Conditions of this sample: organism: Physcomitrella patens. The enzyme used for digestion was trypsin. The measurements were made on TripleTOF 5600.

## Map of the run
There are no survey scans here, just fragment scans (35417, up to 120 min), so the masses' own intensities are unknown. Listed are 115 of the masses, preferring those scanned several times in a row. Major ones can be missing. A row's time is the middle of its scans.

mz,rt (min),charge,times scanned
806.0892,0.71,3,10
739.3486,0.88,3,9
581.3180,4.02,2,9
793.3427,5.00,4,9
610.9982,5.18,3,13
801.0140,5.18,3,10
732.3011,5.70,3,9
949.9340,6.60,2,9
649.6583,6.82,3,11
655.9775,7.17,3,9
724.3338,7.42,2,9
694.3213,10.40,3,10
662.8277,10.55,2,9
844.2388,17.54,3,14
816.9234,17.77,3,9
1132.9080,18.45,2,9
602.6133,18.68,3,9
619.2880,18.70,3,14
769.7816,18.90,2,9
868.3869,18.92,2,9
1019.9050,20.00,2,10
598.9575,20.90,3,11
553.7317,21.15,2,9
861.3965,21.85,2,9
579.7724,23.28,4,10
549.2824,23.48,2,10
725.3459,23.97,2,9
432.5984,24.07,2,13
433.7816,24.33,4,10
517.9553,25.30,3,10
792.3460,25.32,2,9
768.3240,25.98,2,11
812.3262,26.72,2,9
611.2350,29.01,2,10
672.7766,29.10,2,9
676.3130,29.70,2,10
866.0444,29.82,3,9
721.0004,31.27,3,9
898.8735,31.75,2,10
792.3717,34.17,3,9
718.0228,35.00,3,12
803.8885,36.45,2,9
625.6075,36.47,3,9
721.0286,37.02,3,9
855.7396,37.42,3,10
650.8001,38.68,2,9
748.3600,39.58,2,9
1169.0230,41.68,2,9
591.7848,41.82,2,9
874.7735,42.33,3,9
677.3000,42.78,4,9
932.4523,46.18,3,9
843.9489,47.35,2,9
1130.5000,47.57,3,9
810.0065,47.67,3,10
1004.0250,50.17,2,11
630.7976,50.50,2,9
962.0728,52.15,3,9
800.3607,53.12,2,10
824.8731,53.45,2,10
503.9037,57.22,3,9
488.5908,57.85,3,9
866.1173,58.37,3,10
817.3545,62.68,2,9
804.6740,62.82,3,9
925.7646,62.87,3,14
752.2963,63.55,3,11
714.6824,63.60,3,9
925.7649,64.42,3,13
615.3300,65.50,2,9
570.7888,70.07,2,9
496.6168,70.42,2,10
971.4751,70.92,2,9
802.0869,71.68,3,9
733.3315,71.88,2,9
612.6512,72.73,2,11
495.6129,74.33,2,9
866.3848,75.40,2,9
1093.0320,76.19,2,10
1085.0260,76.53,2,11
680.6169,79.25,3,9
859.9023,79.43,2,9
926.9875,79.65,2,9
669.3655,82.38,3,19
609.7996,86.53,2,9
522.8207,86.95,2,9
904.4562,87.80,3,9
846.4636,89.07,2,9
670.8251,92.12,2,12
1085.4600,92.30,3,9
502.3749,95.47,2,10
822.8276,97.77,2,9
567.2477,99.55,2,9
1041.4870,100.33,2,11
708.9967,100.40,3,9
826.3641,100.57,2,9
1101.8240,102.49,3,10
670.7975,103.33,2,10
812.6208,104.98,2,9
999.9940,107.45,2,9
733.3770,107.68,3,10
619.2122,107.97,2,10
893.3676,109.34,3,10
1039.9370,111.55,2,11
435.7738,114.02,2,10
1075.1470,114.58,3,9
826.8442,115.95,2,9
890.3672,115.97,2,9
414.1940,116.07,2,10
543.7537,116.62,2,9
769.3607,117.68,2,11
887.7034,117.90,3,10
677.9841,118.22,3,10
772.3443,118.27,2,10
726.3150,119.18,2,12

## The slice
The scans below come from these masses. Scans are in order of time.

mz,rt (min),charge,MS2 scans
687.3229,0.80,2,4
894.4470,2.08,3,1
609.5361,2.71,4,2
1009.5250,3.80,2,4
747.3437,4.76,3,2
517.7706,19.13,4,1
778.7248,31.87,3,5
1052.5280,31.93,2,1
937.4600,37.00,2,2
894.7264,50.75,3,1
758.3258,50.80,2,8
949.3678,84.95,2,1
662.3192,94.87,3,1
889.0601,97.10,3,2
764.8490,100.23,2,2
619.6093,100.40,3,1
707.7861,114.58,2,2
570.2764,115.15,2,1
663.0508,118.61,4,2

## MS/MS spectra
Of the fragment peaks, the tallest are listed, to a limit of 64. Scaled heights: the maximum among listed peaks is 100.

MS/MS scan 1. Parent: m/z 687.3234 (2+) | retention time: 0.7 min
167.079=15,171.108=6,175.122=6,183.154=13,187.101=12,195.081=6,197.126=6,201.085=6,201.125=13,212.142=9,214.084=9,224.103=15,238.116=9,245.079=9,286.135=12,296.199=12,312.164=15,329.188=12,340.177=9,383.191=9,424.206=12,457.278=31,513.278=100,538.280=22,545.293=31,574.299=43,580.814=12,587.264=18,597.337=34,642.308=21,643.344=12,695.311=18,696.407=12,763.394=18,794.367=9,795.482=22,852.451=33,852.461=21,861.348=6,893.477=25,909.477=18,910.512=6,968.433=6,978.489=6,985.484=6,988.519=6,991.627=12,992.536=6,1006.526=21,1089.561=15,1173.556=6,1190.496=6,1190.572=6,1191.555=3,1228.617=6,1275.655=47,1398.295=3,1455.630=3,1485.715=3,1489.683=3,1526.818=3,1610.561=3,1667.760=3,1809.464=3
Likeliest peptide: SLS[+79.9663]PGPIEPSPGR [0.99]
Identified fragments:
y(5)	513.278
y(11)-H3PO4^2	538.280
y(6)	642.308
y(8)	852.461
y(10)	1006.526
y(9)	909.477
y(11)^2	587.264
b(8)-H3PO4	763.394
y(3)-NH3	312.164
b(2)	201.125
y(3)	329.188
y(1)	175.122
y(10)-H2O	988.519

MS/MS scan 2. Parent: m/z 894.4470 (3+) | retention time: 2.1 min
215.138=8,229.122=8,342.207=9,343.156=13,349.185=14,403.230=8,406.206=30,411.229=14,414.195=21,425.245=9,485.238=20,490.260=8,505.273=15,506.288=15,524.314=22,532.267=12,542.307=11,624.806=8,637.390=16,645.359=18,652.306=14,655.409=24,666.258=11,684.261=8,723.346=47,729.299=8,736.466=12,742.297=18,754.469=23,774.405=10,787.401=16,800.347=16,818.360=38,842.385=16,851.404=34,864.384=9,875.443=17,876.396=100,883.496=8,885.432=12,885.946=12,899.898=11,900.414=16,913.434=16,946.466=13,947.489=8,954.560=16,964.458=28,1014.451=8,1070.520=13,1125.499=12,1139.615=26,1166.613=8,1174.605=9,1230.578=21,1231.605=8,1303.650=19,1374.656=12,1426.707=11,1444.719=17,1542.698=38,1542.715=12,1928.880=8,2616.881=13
Likeliest peptide: ELVSILVEAGQPVSS[+79.9663]QLQAM[+15.9949]VGSSR [0.70] or ELVSILVEAGQPVS[+79.9663]SQLQAM[+15.9949]VGSSR [0.25]
Identified fragments for the first candidate:
y(7)	723.346
y(14)	1542.698
y(8)	851.404
y(4)	406.206
b(11)	1139.615
b(6)	655.409
b(7)	754.469
b(5)-H2O	524.314
y(14)-H3PO4	1444.719
y(8)-CH4SO	787.401
b(6)-H2O	637.390
b(9)	954.560
y(5)	505.273
y(3)	349.185
y(6)	652.306
b(4)-H2O	411.229
y(20)^2	1070.520
y(9)-H2O	946.466
b(7)-H2O	736.466
y(17)^2	899.898
b(3)	342.207
y(16)^2	864.384
b(8)	883.496
a(2)	215.138
y(12)-H3PO4^2	624.806

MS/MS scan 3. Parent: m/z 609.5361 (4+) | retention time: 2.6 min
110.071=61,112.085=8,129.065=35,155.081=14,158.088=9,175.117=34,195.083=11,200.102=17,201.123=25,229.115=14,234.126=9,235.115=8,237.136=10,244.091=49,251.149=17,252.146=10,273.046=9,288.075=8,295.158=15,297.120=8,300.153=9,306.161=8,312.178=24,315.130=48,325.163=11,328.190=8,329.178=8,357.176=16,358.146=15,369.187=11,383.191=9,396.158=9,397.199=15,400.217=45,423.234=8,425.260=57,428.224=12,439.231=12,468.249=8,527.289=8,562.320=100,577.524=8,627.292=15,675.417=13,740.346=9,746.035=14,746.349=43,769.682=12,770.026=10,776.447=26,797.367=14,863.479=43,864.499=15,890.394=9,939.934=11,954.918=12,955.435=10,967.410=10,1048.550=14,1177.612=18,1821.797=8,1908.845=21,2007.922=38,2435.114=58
Likeliest peptide: AGADIVSVHC[+305.0682]ENASTIHLHR [0.85]
Identified fragments:
y(4)	562.320
immonium H	110.071
precursor	2435.114
y(3)	425.260
internal EN	244.091
b(4)	315.130
y(7)	863.479
y(15)	2007.922
b(2)	129.065
y(1)	175.117
y(6)	776.447
y(2)	312.178
y(14)	1908.845
y(10)	1177.612
internal IH	251.149
b(3)	200.102
internal GADI	357.176
y(9)	1048.550
y(5)	675.417
internal STIH	439.231
y(14)^2	954.918
y(18)^3	769.682
internal ADI	300.153
b(4)-H2O	297.120
y(7)-H2O^2	423.234
b(6)	527.289
y(13)	1821.797

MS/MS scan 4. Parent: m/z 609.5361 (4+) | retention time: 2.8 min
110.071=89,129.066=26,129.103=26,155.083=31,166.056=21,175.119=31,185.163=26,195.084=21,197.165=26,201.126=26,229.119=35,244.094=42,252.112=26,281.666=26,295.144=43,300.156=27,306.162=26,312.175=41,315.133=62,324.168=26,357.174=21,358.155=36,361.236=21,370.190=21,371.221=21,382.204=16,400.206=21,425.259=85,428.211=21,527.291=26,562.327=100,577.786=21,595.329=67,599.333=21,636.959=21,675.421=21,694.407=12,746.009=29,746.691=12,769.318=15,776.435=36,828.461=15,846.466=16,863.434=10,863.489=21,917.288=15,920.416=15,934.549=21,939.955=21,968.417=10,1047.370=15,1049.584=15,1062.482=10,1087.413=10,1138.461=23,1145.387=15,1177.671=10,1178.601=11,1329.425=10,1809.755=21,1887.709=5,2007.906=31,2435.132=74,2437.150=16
Same precursor as scan 3 and at about the same time. Shared peaks include scan 3's b(4), b(6), y(1), y(2), y(3), y(4), y(7) and y(15).
Likeliest peptide: AGADIVSVHC[+305.0682]ENASTIHLHR [0.80]
Identified fragments:
y(4)	562.327
immonium H	110.071
y(3)	425.259
precursor	2435.132
b(4)	315.133
internal GAD	244.094
y(2)	312.175
y(1)	175.119
y(15)	2007.906
y(17)^3	746.009
internal ADI	300.156
b(2)	129.066
y(4)^2	281.666
internal SVH	324.168
b(6)	527.291
y(7)	863.489
b(5)	428.211
y(14)^3	636.959
y(7)-NH3	846.466
b(18)^2	1062.482

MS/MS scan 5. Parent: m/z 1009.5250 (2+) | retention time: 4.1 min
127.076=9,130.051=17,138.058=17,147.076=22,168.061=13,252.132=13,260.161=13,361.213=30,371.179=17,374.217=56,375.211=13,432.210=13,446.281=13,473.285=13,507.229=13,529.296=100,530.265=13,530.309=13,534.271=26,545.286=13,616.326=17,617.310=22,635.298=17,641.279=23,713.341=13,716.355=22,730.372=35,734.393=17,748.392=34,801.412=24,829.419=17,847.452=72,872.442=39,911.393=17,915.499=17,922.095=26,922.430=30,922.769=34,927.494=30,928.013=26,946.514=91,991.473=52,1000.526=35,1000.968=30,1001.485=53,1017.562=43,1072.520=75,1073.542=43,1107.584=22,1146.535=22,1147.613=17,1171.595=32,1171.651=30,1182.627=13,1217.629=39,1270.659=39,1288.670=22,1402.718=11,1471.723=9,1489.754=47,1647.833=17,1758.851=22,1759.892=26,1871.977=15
Likeliest peptide: GALEYTIVVAEAANSPATLQ [0.99]
Identified fragments:
y(5)	529.296
b(9)	946.514
y(11)	1072.520
b(8)	847.452
y(10)	1001.485
b(15)	1489.754
b(10)	1017.562
y(13)	1270.659
y(9)	872.442
b(12)	1217.629
precursor-H2O^2	1000.526
y(7)	730.372
b(7)	748.392
y(12)	1171.595
y(3)	361.213
y(17)-NH3	1759.892
y(8)	801.412
y(1)	147.076
b(13)	1288.670
y(1)-NH3	130.051
y(6)	616.326
b(6)	635.298
y(16)	1647.833
b(19)	1871.977
y(2)	260.161
y(7)-NH3	713.341
b(14)	1402.718
b(15)-H2O	1471.723

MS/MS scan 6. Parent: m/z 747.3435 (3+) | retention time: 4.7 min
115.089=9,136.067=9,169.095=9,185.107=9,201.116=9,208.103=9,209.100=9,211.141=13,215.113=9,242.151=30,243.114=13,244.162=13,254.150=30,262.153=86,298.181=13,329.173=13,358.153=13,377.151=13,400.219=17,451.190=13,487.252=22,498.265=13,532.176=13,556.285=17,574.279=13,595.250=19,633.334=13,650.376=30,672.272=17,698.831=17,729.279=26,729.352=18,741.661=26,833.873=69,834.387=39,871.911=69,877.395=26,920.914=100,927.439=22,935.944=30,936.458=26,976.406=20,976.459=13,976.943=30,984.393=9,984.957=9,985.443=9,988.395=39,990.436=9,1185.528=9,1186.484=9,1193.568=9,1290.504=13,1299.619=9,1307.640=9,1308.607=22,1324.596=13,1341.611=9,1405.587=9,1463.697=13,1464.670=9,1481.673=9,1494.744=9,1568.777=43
Likeliest peptide: ASLQSSPILTRPSGS[+79.9663]GEDDSR [0.70] or ASLQSSPILTRPS[+79.9663]GSGEDDSR [0.20]
Identified fragments for the first candidate:
y(17)^2	920.914
y(2)	262.153
y(15)^2	833.873
y(17)-H3PO4^2	871.911
y(15)-H3PO4	1568.777
y(10)-H3PO4	988.395
internal LQ	242.151
b(3)-H2O	254.150
y(18)-H3PO4^2	935.944
precursor-NH3^3	741.661
y(16)^2	877.395
b(5)	487.252
y(18)-NH3^2	976.406
b(4)	400.219
y(12)^2	672.272
a(3)	244.162
b(6)	574.279

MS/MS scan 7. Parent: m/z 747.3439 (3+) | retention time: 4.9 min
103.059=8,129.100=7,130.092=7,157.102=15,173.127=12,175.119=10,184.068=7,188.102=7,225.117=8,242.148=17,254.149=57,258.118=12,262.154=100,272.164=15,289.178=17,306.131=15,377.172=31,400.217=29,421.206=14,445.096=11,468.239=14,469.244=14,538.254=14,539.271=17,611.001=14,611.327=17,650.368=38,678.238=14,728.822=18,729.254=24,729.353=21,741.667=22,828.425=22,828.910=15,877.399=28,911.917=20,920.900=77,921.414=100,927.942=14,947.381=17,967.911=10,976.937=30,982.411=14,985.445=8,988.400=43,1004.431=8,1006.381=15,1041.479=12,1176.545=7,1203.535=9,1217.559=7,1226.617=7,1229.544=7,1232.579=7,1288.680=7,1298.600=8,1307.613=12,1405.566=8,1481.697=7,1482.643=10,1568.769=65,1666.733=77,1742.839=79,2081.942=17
Likeliest peptide: ASLQSSPILTRPSGS[+79.9663]GEDDSR [0.70] or ASLQSSPILTRPS[+79.9663]GSGEDDSR [0.20]
Identified fragments for the first candidate:
y(2)	262.154
y(17)-H3PO4	1742.839
y(15)	1666.733
y(17)^2	920.900
y(15)-H3PO4	1568.769
b(3)-H2O	254.149
y(10)-H3PO4	988.400
y(3)	377.172
b(4)	400.217
y(16)^2	877.399
precursor-NH3^3	741.667
y(17)-H2O^2	911.917
internal LQ	242.148
y(19)	2081.942
b(3)	272.164
b(5)-H2O	469.244
y(19)^2	1041.479
y(1)	175.119

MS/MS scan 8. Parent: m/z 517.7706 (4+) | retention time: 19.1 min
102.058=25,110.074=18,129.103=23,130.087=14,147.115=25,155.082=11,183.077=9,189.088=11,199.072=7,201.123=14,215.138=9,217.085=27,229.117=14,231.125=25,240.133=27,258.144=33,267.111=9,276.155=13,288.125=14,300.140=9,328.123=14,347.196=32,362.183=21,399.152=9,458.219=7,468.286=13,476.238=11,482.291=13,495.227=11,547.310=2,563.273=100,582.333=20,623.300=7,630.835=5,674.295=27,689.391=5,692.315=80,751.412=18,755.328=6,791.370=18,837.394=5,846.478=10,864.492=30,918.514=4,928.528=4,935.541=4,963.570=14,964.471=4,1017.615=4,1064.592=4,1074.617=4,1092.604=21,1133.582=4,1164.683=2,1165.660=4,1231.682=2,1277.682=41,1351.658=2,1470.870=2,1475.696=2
Likeliest peptide: KKHELDIVEANVESEAEK [0.99]
Identified fragments:
y(5)	563.273
y(6)	692.315
b(11)	1277.682
y(2)-H2O	258.144
y(3)	347.196
b(7)	864.492
internal ES	217.085
y(6)-H2O	674.295
y(1)	147.115
b(2)^2	129.103
b(9)	1092.604
b(10)^2	582.333
y(7)	791.370
immonium H	110.074
b(6)	751.412
b(8)	963.570
y(1)-NH3	130.087
y(2)	276.155
b(8)^2	482.291
internal ES-CO	189.088
y(4)	476.238
internal HELD	495.227
b(7)-H2O	846.478
internal HE	267.111
y(4)-H2O	458.219
internal ES-H2O	199.072
b(11)-NH3^2	630.835
b(9)-H2O	1074.617

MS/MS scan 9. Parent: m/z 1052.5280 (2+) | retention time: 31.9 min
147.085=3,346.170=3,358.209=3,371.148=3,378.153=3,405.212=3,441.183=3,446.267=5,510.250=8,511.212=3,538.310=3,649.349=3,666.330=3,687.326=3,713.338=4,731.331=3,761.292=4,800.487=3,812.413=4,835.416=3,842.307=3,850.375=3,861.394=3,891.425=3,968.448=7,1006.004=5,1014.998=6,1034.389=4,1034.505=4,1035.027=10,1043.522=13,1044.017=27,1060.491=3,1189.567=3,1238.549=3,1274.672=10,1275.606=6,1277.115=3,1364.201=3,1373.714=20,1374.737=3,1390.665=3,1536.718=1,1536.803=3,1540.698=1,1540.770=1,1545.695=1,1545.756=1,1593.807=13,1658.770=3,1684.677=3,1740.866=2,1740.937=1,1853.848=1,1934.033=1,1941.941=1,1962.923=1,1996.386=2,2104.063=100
Likeliest peptide: YTVFGYVTENEELLADLK [0.90]
Identified fragments:
precursor-NH3^2	1044.017
y(12)	1373.714
y(14)	1593.807
precursor-H2O^2	1043.522
y(11)	1274.672
y(4)	446.267
b(6)-H2O	713.338
b(7)-H2O	812.413
b(14)	1658.770
b(3)-H2O	346.170
internal TVFG	405.212
b(6)	731.331
b(9)	1060.491
y(13)	1536.803
y(15)	1740.866
b(13)	1545.695

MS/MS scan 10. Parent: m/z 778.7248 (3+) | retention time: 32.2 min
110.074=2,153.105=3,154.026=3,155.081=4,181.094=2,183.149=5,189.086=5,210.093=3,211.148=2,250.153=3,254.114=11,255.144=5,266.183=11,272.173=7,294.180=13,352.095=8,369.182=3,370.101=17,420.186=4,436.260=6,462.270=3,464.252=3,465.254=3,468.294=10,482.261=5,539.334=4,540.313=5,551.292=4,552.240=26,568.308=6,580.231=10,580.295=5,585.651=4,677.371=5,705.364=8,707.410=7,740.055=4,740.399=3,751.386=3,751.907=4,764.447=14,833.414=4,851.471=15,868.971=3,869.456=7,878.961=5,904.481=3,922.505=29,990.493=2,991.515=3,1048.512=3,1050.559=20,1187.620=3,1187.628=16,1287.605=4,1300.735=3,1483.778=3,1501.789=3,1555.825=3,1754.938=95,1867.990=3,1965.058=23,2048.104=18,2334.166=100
Likeliest peptide: STT[+79.9663]PIPGVSNLHQASGPAAPVPR [0.90] or S[+79.9663]TTPIPGVSNLHQASGPAAPVPR [0.10]
Identified fragments for the first candidate:
precursor	2334.166
y(18)	1754.938
y(10)	922.505
a(5)	552.240
y(20)	1965.058
y(11)	1050.559
y(21)-H3PO4	2048.104
b(3)	370.101
y(12)	1187.628
y(9)	851.471
y(8)	764.447
internal PVP	294.180
b(5)	580.231
y(4)	468.294
b(3)-H2O	352.095
y(7)	707.410
y(2)	272.173
y(18)-NH3^2	869.456
internal PGVSNL	568.308
b(5)-H3PO4	482.261
b(2)	189.086
y(2)-NH3	255.144
y(5)	539.334
internal PG	155.081
y(13)	1300.735
y(15)^2	751.386
y(19)	1867.990
b(4)-H3PO4	369.182
y(18)-H2O^2	868.971
y(15)-H2O	1483.778
y(15)	1501.789

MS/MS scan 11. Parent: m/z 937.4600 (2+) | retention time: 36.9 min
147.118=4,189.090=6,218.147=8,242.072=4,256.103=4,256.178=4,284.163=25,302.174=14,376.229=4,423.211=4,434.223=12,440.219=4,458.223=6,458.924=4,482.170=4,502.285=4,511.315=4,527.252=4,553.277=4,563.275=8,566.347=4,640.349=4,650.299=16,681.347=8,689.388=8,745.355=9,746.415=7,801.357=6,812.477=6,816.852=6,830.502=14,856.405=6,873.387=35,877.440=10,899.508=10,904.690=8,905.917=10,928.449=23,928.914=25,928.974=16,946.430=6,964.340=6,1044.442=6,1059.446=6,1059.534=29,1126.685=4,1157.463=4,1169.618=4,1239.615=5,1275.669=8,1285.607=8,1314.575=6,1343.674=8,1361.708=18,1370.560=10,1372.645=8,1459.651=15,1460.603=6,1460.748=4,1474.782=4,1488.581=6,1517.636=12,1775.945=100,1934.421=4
Likeliest peptide: TSLISSKLS[+79.9663]NLSEESAK [0.98]
Identified fragments:
y(10)-H3PO4	1059.534
b(3)-H2O	284.163
precursor-H2O^2	928.449
y(13)-H3PO4	1361.708
y(6)	650.299
y(13)	1459.651
b(8)	830.502
b(3)	302.174
y(4)	434.223
y(8)	877.440
b(9)-H3PO4	899.508
y(2)	218.147
y(5)	563.275
y(13)-H3PO4^2	681.347
y(12)	1372.645
y(11)	1285.607
b(2)	189.090
b(8)-H2O	812.477
y(9)-H3PO4	946.430
y(9)	1044.442
internal S[+79.9663]NLS	482.170
b(5)	502.285
y(14)-H3PO4	1474.782

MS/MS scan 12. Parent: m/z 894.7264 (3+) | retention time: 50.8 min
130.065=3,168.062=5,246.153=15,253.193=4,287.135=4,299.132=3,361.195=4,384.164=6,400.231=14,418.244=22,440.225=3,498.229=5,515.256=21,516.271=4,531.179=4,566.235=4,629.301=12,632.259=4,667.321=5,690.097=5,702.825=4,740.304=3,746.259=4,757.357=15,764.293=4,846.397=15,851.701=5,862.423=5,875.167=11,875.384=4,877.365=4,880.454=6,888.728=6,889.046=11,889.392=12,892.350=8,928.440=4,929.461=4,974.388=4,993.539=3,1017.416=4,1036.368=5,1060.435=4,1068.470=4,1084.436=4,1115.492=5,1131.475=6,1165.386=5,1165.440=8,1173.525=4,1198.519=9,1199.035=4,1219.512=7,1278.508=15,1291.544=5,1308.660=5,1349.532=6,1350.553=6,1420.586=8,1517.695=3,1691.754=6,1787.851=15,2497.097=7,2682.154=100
Likeliest peptide: NATNM[+15.9949]TDQVSALAALC[+305.0682]QNPGDAR [0.90]
Identified fragments:
precursor	2682.154
y(5)	515.256
y(7)	757.357
y(9)	1278.508
y(2)	246.153
y(6)	629.301
precursor-NH3^3	889.046
y(20)^2	1198.519
b(8)	892.350
y(8)	1165.440
y(11)	1420.586
y(21)	2497.097
y(14)	1691.754
y(10)	1349.532
precursor-H2O^3	888.728
b(11)-H2O	1131.475
y(5)-NH3	498.229
b(7)	764.293
b(3)	287.135
b(9)-NH3	974.388
b(5)-NH3	531.179
b(10)-H2O	1060.435

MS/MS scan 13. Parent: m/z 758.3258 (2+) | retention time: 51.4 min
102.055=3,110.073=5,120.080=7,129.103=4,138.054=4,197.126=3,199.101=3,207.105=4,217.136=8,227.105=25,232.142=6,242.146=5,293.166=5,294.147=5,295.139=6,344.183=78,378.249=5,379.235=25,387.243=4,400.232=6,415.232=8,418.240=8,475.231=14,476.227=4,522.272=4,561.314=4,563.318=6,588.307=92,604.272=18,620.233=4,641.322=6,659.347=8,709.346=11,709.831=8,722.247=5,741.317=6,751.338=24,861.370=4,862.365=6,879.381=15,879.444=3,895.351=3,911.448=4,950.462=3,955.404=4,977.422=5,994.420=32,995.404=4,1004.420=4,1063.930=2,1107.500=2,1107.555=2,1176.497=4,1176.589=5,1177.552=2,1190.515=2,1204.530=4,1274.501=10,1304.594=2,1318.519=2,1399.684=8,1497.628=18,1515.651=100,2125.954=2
Likeliest peptide: QLS[+79.9663]IDQFENEGR [0.99]
Identified fragments:
precursor	1515.651
y(8)	994.420
y(6)	751.338
y(5)	604.272
y(7)	879.381
y(4)	475.231
precursor-H3PO4^2	709.346
y(10)	1274.501
immonium F	120.080
y(2)	232.142
y(7)-NH3	862.365
b(2)	242.146
b(5)-NH3	620.233
y(7)-H2O	861.370
b(7)-NH3	895.351
immonium E	102.055
y(9)	1107.500

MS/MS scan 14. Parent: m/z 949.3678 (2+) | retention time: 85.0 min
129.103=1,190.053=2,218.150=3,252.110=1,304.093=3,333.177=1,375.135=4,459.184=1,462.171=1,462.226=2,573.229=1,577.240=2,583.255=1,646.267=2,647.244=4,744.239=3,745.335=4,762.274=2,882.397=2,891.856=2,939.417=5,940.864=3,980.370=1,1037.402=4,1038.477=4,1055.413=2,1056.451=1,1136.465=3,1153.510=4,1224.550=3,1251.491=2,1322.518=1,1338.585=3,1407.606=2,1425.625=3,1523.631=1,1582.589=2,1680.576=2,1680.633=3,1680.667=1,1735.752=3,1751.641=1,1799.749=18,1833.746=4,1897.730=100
Likeliest peptide: [+42.0106]-M[+15.9949]NASNADVGHVS[+79.9663]DEDAK [0.99]
Identified fragments:
precursor	1897.730
y(9)-H3PO4	939.417
y(11)-H3PO4	1153.510
b(6)	647.244
b(3)	375.135
y(9)	1037.402
y(10)-H3PO4	1038.477
y(7)-H3PO4	745.335
b(2)	304.093
y(10)	1136.465
precursor-NH3^2	940.864
y(6)	744.239
y(13)-H3PO4	1338.585
y(2)	218.150
y(12)-H3PO4	1224.550
y(14)-H3PO4	1425.625
y(6)-H3PO4	646.267
b(7)	762.274
y(8)-H3PO4	882.397
y(5)	577.240
y(11)	1251.491
b(1)	190.053
b(10)	1055.413
b(15)-H3PO4	1582.589
y(4)	462.226
b(15)	1680.576
y(3)	333.177
b(16)	1751.641
y(14)	1523.631
b(4)	462.171
y(1)-H2O	129.103
y(8)	980.370
y(12)	1322.518

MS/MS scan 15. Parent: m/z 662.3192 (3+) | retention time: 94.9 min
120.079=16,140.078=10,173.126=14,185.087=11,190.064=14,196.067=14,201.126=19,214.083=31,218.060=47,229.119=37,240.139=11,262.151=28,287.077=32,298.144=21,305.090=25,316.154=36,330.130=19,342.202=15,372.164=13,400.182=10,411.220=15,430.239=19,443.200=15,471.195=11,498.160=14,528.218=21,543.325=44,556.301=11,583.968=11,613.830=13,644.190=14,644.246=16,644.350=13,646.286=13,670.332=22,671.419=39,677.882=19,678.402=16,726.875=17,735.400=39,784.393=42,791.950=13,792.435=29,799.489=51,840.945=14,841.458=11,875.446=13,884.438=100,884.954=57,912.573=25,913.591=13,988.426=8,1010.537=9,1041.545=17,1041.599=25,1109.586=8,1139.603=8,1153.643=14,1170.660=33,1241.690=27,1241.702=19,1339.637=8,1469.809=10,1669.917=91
Likeliest peptide: GC[+57.0215]SLDLAEELQKLS[+79.9663]VSR [0.85] or GC[+57.0215]SLDLAEELQKLSVS[+79.9663]R [0.10]
Identified fragments for the first candidate:
y(15)^2	884.438
y(15)-H3PO4	1669.917
y(7)-H3PO4	799.489
b(2)	218.060
y(5)-H3PO4	543.325
y(13)^2	784.393
y(13)-H3PO4^2	735.400
y(6)-H3PO4	671.419
internal LD	229.119
y(10)-H3PO4	1170.660
b(3)-H2O	287.077
y(2)	262.151
y(11)-H3PO4	1241.690
b(3)	305.090
y(8)-H3PO4	912.573
y(9)-H3PO4	1041.599
y(11)^2	670.332
y(4)	528.218
internal AEE	330.130
y(4)-H3PO4	430.239
y(12)-H3PO4^2	677.882
y(12)^2	726.875
internal LDL	342.202
a(2)	190.064
y(14)^2	840.945
b(6)	646.286
y(14)-H3PO4^2	791.950
y(15)-H2O^2	875.446
y(13)-H3PO4	1469.809
y(8)	1010.537
y(11)	1339.637

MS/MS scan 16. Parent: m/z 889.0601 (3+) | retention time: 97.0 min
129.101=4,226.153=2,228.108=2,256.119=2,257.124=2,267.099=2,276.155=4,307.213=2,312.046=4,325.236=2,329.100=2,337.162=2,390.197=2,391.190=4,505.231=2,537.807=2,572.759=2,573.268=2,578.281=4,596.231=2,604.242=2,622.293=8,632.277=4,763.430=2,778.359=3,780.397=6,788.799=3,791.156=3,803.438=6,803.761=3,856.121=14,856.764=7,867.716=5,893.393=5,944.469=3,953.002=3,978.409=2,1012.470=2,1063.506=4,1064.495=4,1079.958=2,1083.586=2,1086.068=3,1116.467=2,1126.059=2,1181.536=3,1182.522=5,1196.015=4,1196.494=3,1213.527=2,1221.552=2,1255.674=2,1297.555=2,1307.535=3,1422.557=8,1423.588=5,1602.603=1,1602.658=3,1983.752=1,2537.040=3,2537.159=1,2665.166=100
Likeliest peptide: KPVSNNGYM[+15.9949]HVDEDGIDNSSVDEK [0.90]
Identified fragments:
y(13)	1422.557
b(11)^2	622.293
precursor-CH4SO^3	867.716
y(8)	893.393
y(10)	1063.506
y(1)-H2O	129.101
y(2)	276.155
y(3)	391.190
y(7)	778.359
y(23)	2537.040
b(14)	1602.658
y(12)	1307.535
b(2)	226.153
b(3)-H2O	307.213
b(10)^2	572.759
b(20)-NH3^2	1079.958

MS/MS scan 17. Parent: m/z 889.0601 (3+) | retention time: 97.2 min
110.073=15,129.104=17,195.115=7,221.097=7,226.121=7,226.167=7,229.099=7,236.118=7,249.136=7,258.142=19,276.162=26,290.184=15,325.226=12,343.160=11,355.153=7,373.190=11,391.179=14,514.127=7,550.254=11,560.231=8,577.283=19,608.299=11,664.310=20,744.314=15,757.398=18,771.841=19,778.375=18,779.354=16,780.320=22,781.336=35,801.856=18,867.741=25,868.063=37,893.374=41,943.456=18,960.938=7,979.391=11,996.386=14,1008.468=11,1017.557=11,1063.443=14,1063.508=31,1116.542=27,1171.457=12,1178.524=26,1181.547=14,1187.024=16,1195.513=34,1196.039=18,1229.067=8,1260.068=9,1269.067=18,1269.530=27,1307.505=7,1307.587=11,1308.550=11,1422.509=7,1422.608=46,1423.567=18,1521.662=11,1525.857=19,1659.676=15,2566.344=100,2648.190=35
The same precursor as scan 16 and at about the same time. Shared peaks include scan 16's y(3), y(8) and y(10).
Likeliest peptide: KPVSNNGYM[+15.9949]HVDEDGIDNSSVDEK [0.90]
Identified fragments:
y(13)	1422.608
y(8)	893.374
b(22)^2	1195.513
y(10)	1063.508
y(11)	1178.524
y(6)	664.310
y(2)-H2O	258.142
y(5)	577.283
b(14)^2	801.856
y(1)-H2O	129.104
immonium H	110.073
b(15)	1659.676
y(3)	391.179
b(3)	325.226
y(14)	1521.662
internal IDN	343.160

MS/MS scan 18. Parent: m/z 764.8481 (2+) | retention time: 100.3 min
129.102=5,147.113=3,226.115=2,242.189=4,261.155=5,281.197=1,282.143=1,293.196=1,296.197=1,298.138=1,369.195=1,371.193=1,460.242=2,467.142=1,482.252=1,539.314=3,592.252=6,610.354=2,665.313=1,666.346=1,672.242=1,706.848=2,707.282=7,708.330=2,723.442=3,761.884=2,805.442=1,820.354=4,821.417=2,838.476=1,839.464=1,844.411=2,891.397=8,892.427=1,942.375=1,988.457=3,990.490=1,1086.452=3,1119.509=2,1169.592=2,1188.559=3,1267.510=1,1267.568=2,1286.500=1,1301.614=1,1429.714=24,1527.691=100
Likeliest peptide: KLS[+79.9663]EVAIDSEDNK at M+1 [0.90]
Identified fragments:
precursor	1527.691
y(8)	891.397
y(6)	707.282
y(5)	592.252
y(1)-H2O	129.102
y(2)	261.155
b(2)	242.189
y(7)	820.354
y(11)-H3PO4	1188.559
b(7)-H3PO4	723.442
b(5)-H3PO4	539.314
y(1)	147.113
b(6)	708.330
y(10)	1119.509
b(7)	821.417
b(11)	1267.568
b(6)-H3PO4	610.354
y(9)	990.490
y(11)	1286.500
y(12)-H3PO4	1301.614
b(8)-H3PO4	838.476

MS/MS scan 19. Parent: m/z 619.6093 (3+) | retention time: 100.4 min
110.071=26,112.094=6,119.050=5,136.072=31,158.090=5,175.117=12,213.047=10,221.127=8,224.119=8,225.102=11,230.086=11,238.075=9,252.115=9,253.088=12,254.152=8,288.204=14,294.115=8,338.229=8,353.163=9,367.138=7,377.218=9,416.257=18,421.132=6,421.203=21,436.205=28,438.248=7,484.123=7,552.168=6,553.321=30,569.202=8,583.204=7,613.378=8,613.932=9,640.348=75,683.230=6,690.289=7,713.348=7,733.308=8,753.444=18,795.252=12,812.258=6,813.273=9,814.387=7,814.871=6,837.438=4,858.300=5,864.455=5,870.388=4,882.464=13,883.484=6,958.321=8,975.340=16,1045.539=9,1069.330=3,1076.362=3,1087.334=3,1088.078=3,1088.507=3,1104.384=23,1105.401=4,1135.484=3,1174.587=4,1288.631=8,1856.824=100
Likeliest peptide: DNSDHNEYEISHQLR [0.99]
Identified fragments:
y(5)	640.348
y(4)	553.321
immonium H	110.071
b(9)	1104.384
y(3)	416.257
y(6)	753.444
b(8)	975.340
y(2)	288.204
y(7)	882.464
y(1)	175.117
b(7)-NH3	795.252
b(2)-NH3	213.047
y(8)	1045.539
y(6)^2	377.218
precursor-NH3^3	613.932
y(10)	1288.631
b(5)	569.202
b(8)-NH3	958.321
y(11)^2	713.348
internal DHN	367.138
y(13)^2	814.387
b(6)	683.230
b(5)-NH3	552.168
y(1)-NH3	158.090
y(7)-H2O	864.455
y(9)	1174.587

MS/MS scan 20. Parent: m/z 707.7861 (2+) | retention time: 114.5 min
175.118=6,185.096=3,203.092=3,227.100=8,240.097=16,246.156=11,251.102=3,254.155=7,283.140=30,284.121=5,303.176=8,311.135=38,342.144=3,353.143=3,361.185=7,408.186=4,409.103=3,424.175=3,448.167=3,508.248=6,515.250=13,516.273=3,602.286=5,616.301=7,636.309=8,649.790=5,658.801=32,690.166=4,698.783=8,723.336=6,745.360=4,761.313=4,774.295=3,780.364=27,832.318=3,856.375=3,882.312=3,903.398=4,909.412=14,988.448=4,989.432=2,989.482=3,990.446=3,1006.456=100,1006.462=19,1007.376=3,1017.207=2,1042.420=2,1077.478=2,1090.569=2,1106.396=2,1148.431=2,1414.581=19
Likeliest peptide: [+42.0106]-AGS[+79.9663]APEGSQFDAR [0.99]
Identified fragments:
y(9)	1006.456
b(4)-H3PO4	311.135
precursor-H3PO4^2	658.801
y(7)	780.364
b(3)-H3PO4	240.097
y(8)	909.412
y(2)	246.156
y(5)	636.309
precursor-H2O^2	698.783
internal PE	227.100
y(3)	361.185
y(4)	508.248
y(6)	723.336
y(1)	175.118
internal PEG	284.121
b(5)-H3PO4	408.186
y(9)-H2O	988.448
y(9)-NH3	989.432
y(10)	1077.478

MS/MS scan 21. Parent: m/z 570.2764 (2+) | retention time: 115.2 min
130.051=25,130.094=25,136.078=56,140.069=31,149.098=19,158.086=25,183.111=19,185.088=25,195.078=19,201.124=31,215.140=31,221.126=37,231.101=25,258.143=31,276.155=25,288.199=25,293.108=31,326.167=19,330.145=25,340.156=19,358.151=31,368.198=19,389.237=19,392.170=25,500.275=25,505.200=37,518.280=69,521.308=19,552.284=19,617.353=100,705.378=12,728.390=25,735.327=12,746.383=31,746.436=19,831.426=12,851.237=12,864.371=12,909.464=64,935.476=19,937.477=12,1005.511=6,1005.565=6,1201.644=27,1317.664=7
Likeliest peptide: ETYEVELEK [0.99]
Identified fragments:
y(5)	617.353
y(4)	518.280
y(7)	909.464
immonium Y	136.078
b(4)-H2O	505.200
y(2)-H2O	258.143
y(6)	746.383
b(2)	231.101
y(2)	276.155
y(4)-H2O	500.275
y(6)-H2O	728.390
y(3)	389.237

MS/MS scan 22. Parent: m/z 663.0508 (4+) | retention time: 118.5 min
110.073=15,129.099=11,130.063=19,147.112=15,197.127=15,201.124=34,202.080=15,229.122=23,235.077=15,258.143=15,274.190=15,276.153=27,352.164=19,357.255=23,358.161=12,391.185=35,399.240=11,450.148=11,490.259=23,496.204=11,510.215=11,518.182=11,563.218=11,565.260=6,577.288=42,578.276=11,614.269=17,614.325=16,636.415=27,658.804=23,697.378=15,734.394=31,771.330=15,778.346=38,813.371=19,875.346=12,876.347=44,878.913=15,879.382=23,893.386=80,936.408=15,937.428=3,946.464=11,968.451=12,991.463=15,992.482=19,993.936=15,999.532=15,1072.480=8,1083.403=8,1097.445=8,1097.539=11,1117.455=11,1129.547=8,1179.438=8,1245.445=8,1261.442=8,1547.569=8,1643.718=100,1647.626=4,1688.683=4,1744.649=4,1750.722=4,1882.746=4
Compared with scan 16, the neutral mass is about 15.98 Da lighter. Shared peaks include that scan's y(2), y(3), y(7) and y(8).
Likeliest peptide: KPVSNNGYMHVDEDGIDNSSVDEK [0.90]
Identified fragments:
b(15)	1643.718
y(8)	893.386
y(8)-NH3	876.347
y(5)	577.288
y(7)	778.346
y(3)	391.185
y(2)	276.153
y(4)	490.259
precursor-NH3^4	658.804
internal HVD	352.164
b(9)	991.463
immonium H	110.073
y(1)	147.112
internal PV	197.127
y(2)-H2O	258.143
b(16)^2	878.913
b(17)^2	936.408

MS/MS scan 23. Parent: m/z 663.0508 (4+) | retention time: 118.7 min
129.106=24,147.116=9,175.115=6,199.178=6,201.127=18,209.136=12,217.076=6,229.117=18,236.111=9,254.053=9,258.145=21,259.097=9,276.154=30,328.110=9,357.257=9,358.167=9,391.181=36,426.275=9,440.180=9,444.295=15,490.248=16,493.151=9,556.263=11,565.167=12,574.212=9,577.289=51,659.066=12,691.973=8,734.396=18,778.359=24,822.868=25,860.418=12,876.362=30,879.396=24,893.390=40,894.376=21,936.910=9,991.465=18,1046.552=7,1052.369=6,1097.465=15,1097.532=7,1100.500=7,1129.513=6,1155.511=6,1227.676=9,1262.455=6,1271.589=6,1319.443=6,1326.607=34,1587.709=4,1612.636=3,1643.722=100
Same precursor as scan 22 and at about the same time. The peaks in common include scan 22's b(9), b(15), y(2), y(3), y(4), y(5), y(7) and y(8).
Likeliest peptide: KPVSNNGYMHVDEDGIDNSSVDEK [0.90]
Identified fragments:
b(15)	1643.722
y(5)	577.289
y(8)	893.390
y(3)	391.181
y(2)	276.154
y(8)-NH3	876.362
y(7)	778.359
y(2)-H2O	258.145
internal ID	229.117
b(9)	991.465
y(4)	490.248
b(8)	860.418
b(10)-NH3^2	556.263

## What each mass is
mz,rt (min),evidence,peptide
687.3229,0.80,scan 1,SLS[+79.9663]PGPIEPSPGR
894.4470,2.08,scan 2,ELVSILVEAGQPVSS[+79.9663]QLQAM[+15.9949]VGSSR (site uncertain)
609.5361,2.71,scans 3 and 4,AGADIVSVHC[+305.0682]ENASTIHLHR
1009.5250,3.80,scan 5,GALEYTIVVAEAANSPATLQ
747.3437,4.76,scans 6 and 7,ASLQSSPILTRPSGS[+79.9663]GEDDSR (site uncertain)
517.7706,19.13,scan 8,KKHELDIVEANVESEAEK
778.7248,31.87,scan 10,STT[+79.9663]PIPGVSNLHQASGPAAPVPR (site uncertain)
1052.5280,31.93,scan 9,YTVFGYVTENEELLADLK
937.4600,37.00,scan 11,TSLISSKLS[+79.9663]NLSEESAK
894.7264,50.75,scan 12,NATNM[+15.9949]TDQVSALAALC[+305.0682]QNPGDAR
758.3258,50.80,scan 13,QLS[+79.9663]IDQFENEGR
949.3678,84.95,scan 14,[+42.0106]-M[+15.9949]NASNADVGHVS[+79.9663]DEDAK
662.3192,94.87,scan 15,GC[+57.0215]SLDLAEELQKLS[+79.9663]VSR (site uncertain)
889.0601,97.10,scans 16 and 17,KPVSNNGYM[+15.9949]HVDEDGIDNSSVDEK
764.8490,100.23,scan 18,KLS[+79.9663]EVAIDSEDNK at M+1
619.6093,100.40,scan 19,DNSDHNEYEISHQLR
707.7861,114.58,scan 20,[+42.0106]-AGS[+79.9663]APEGSQFDAR
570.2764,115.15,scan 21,ETYEVELEK
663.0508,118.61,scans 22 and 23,KPVSNNGYMHVDEDGIDNSSVDEK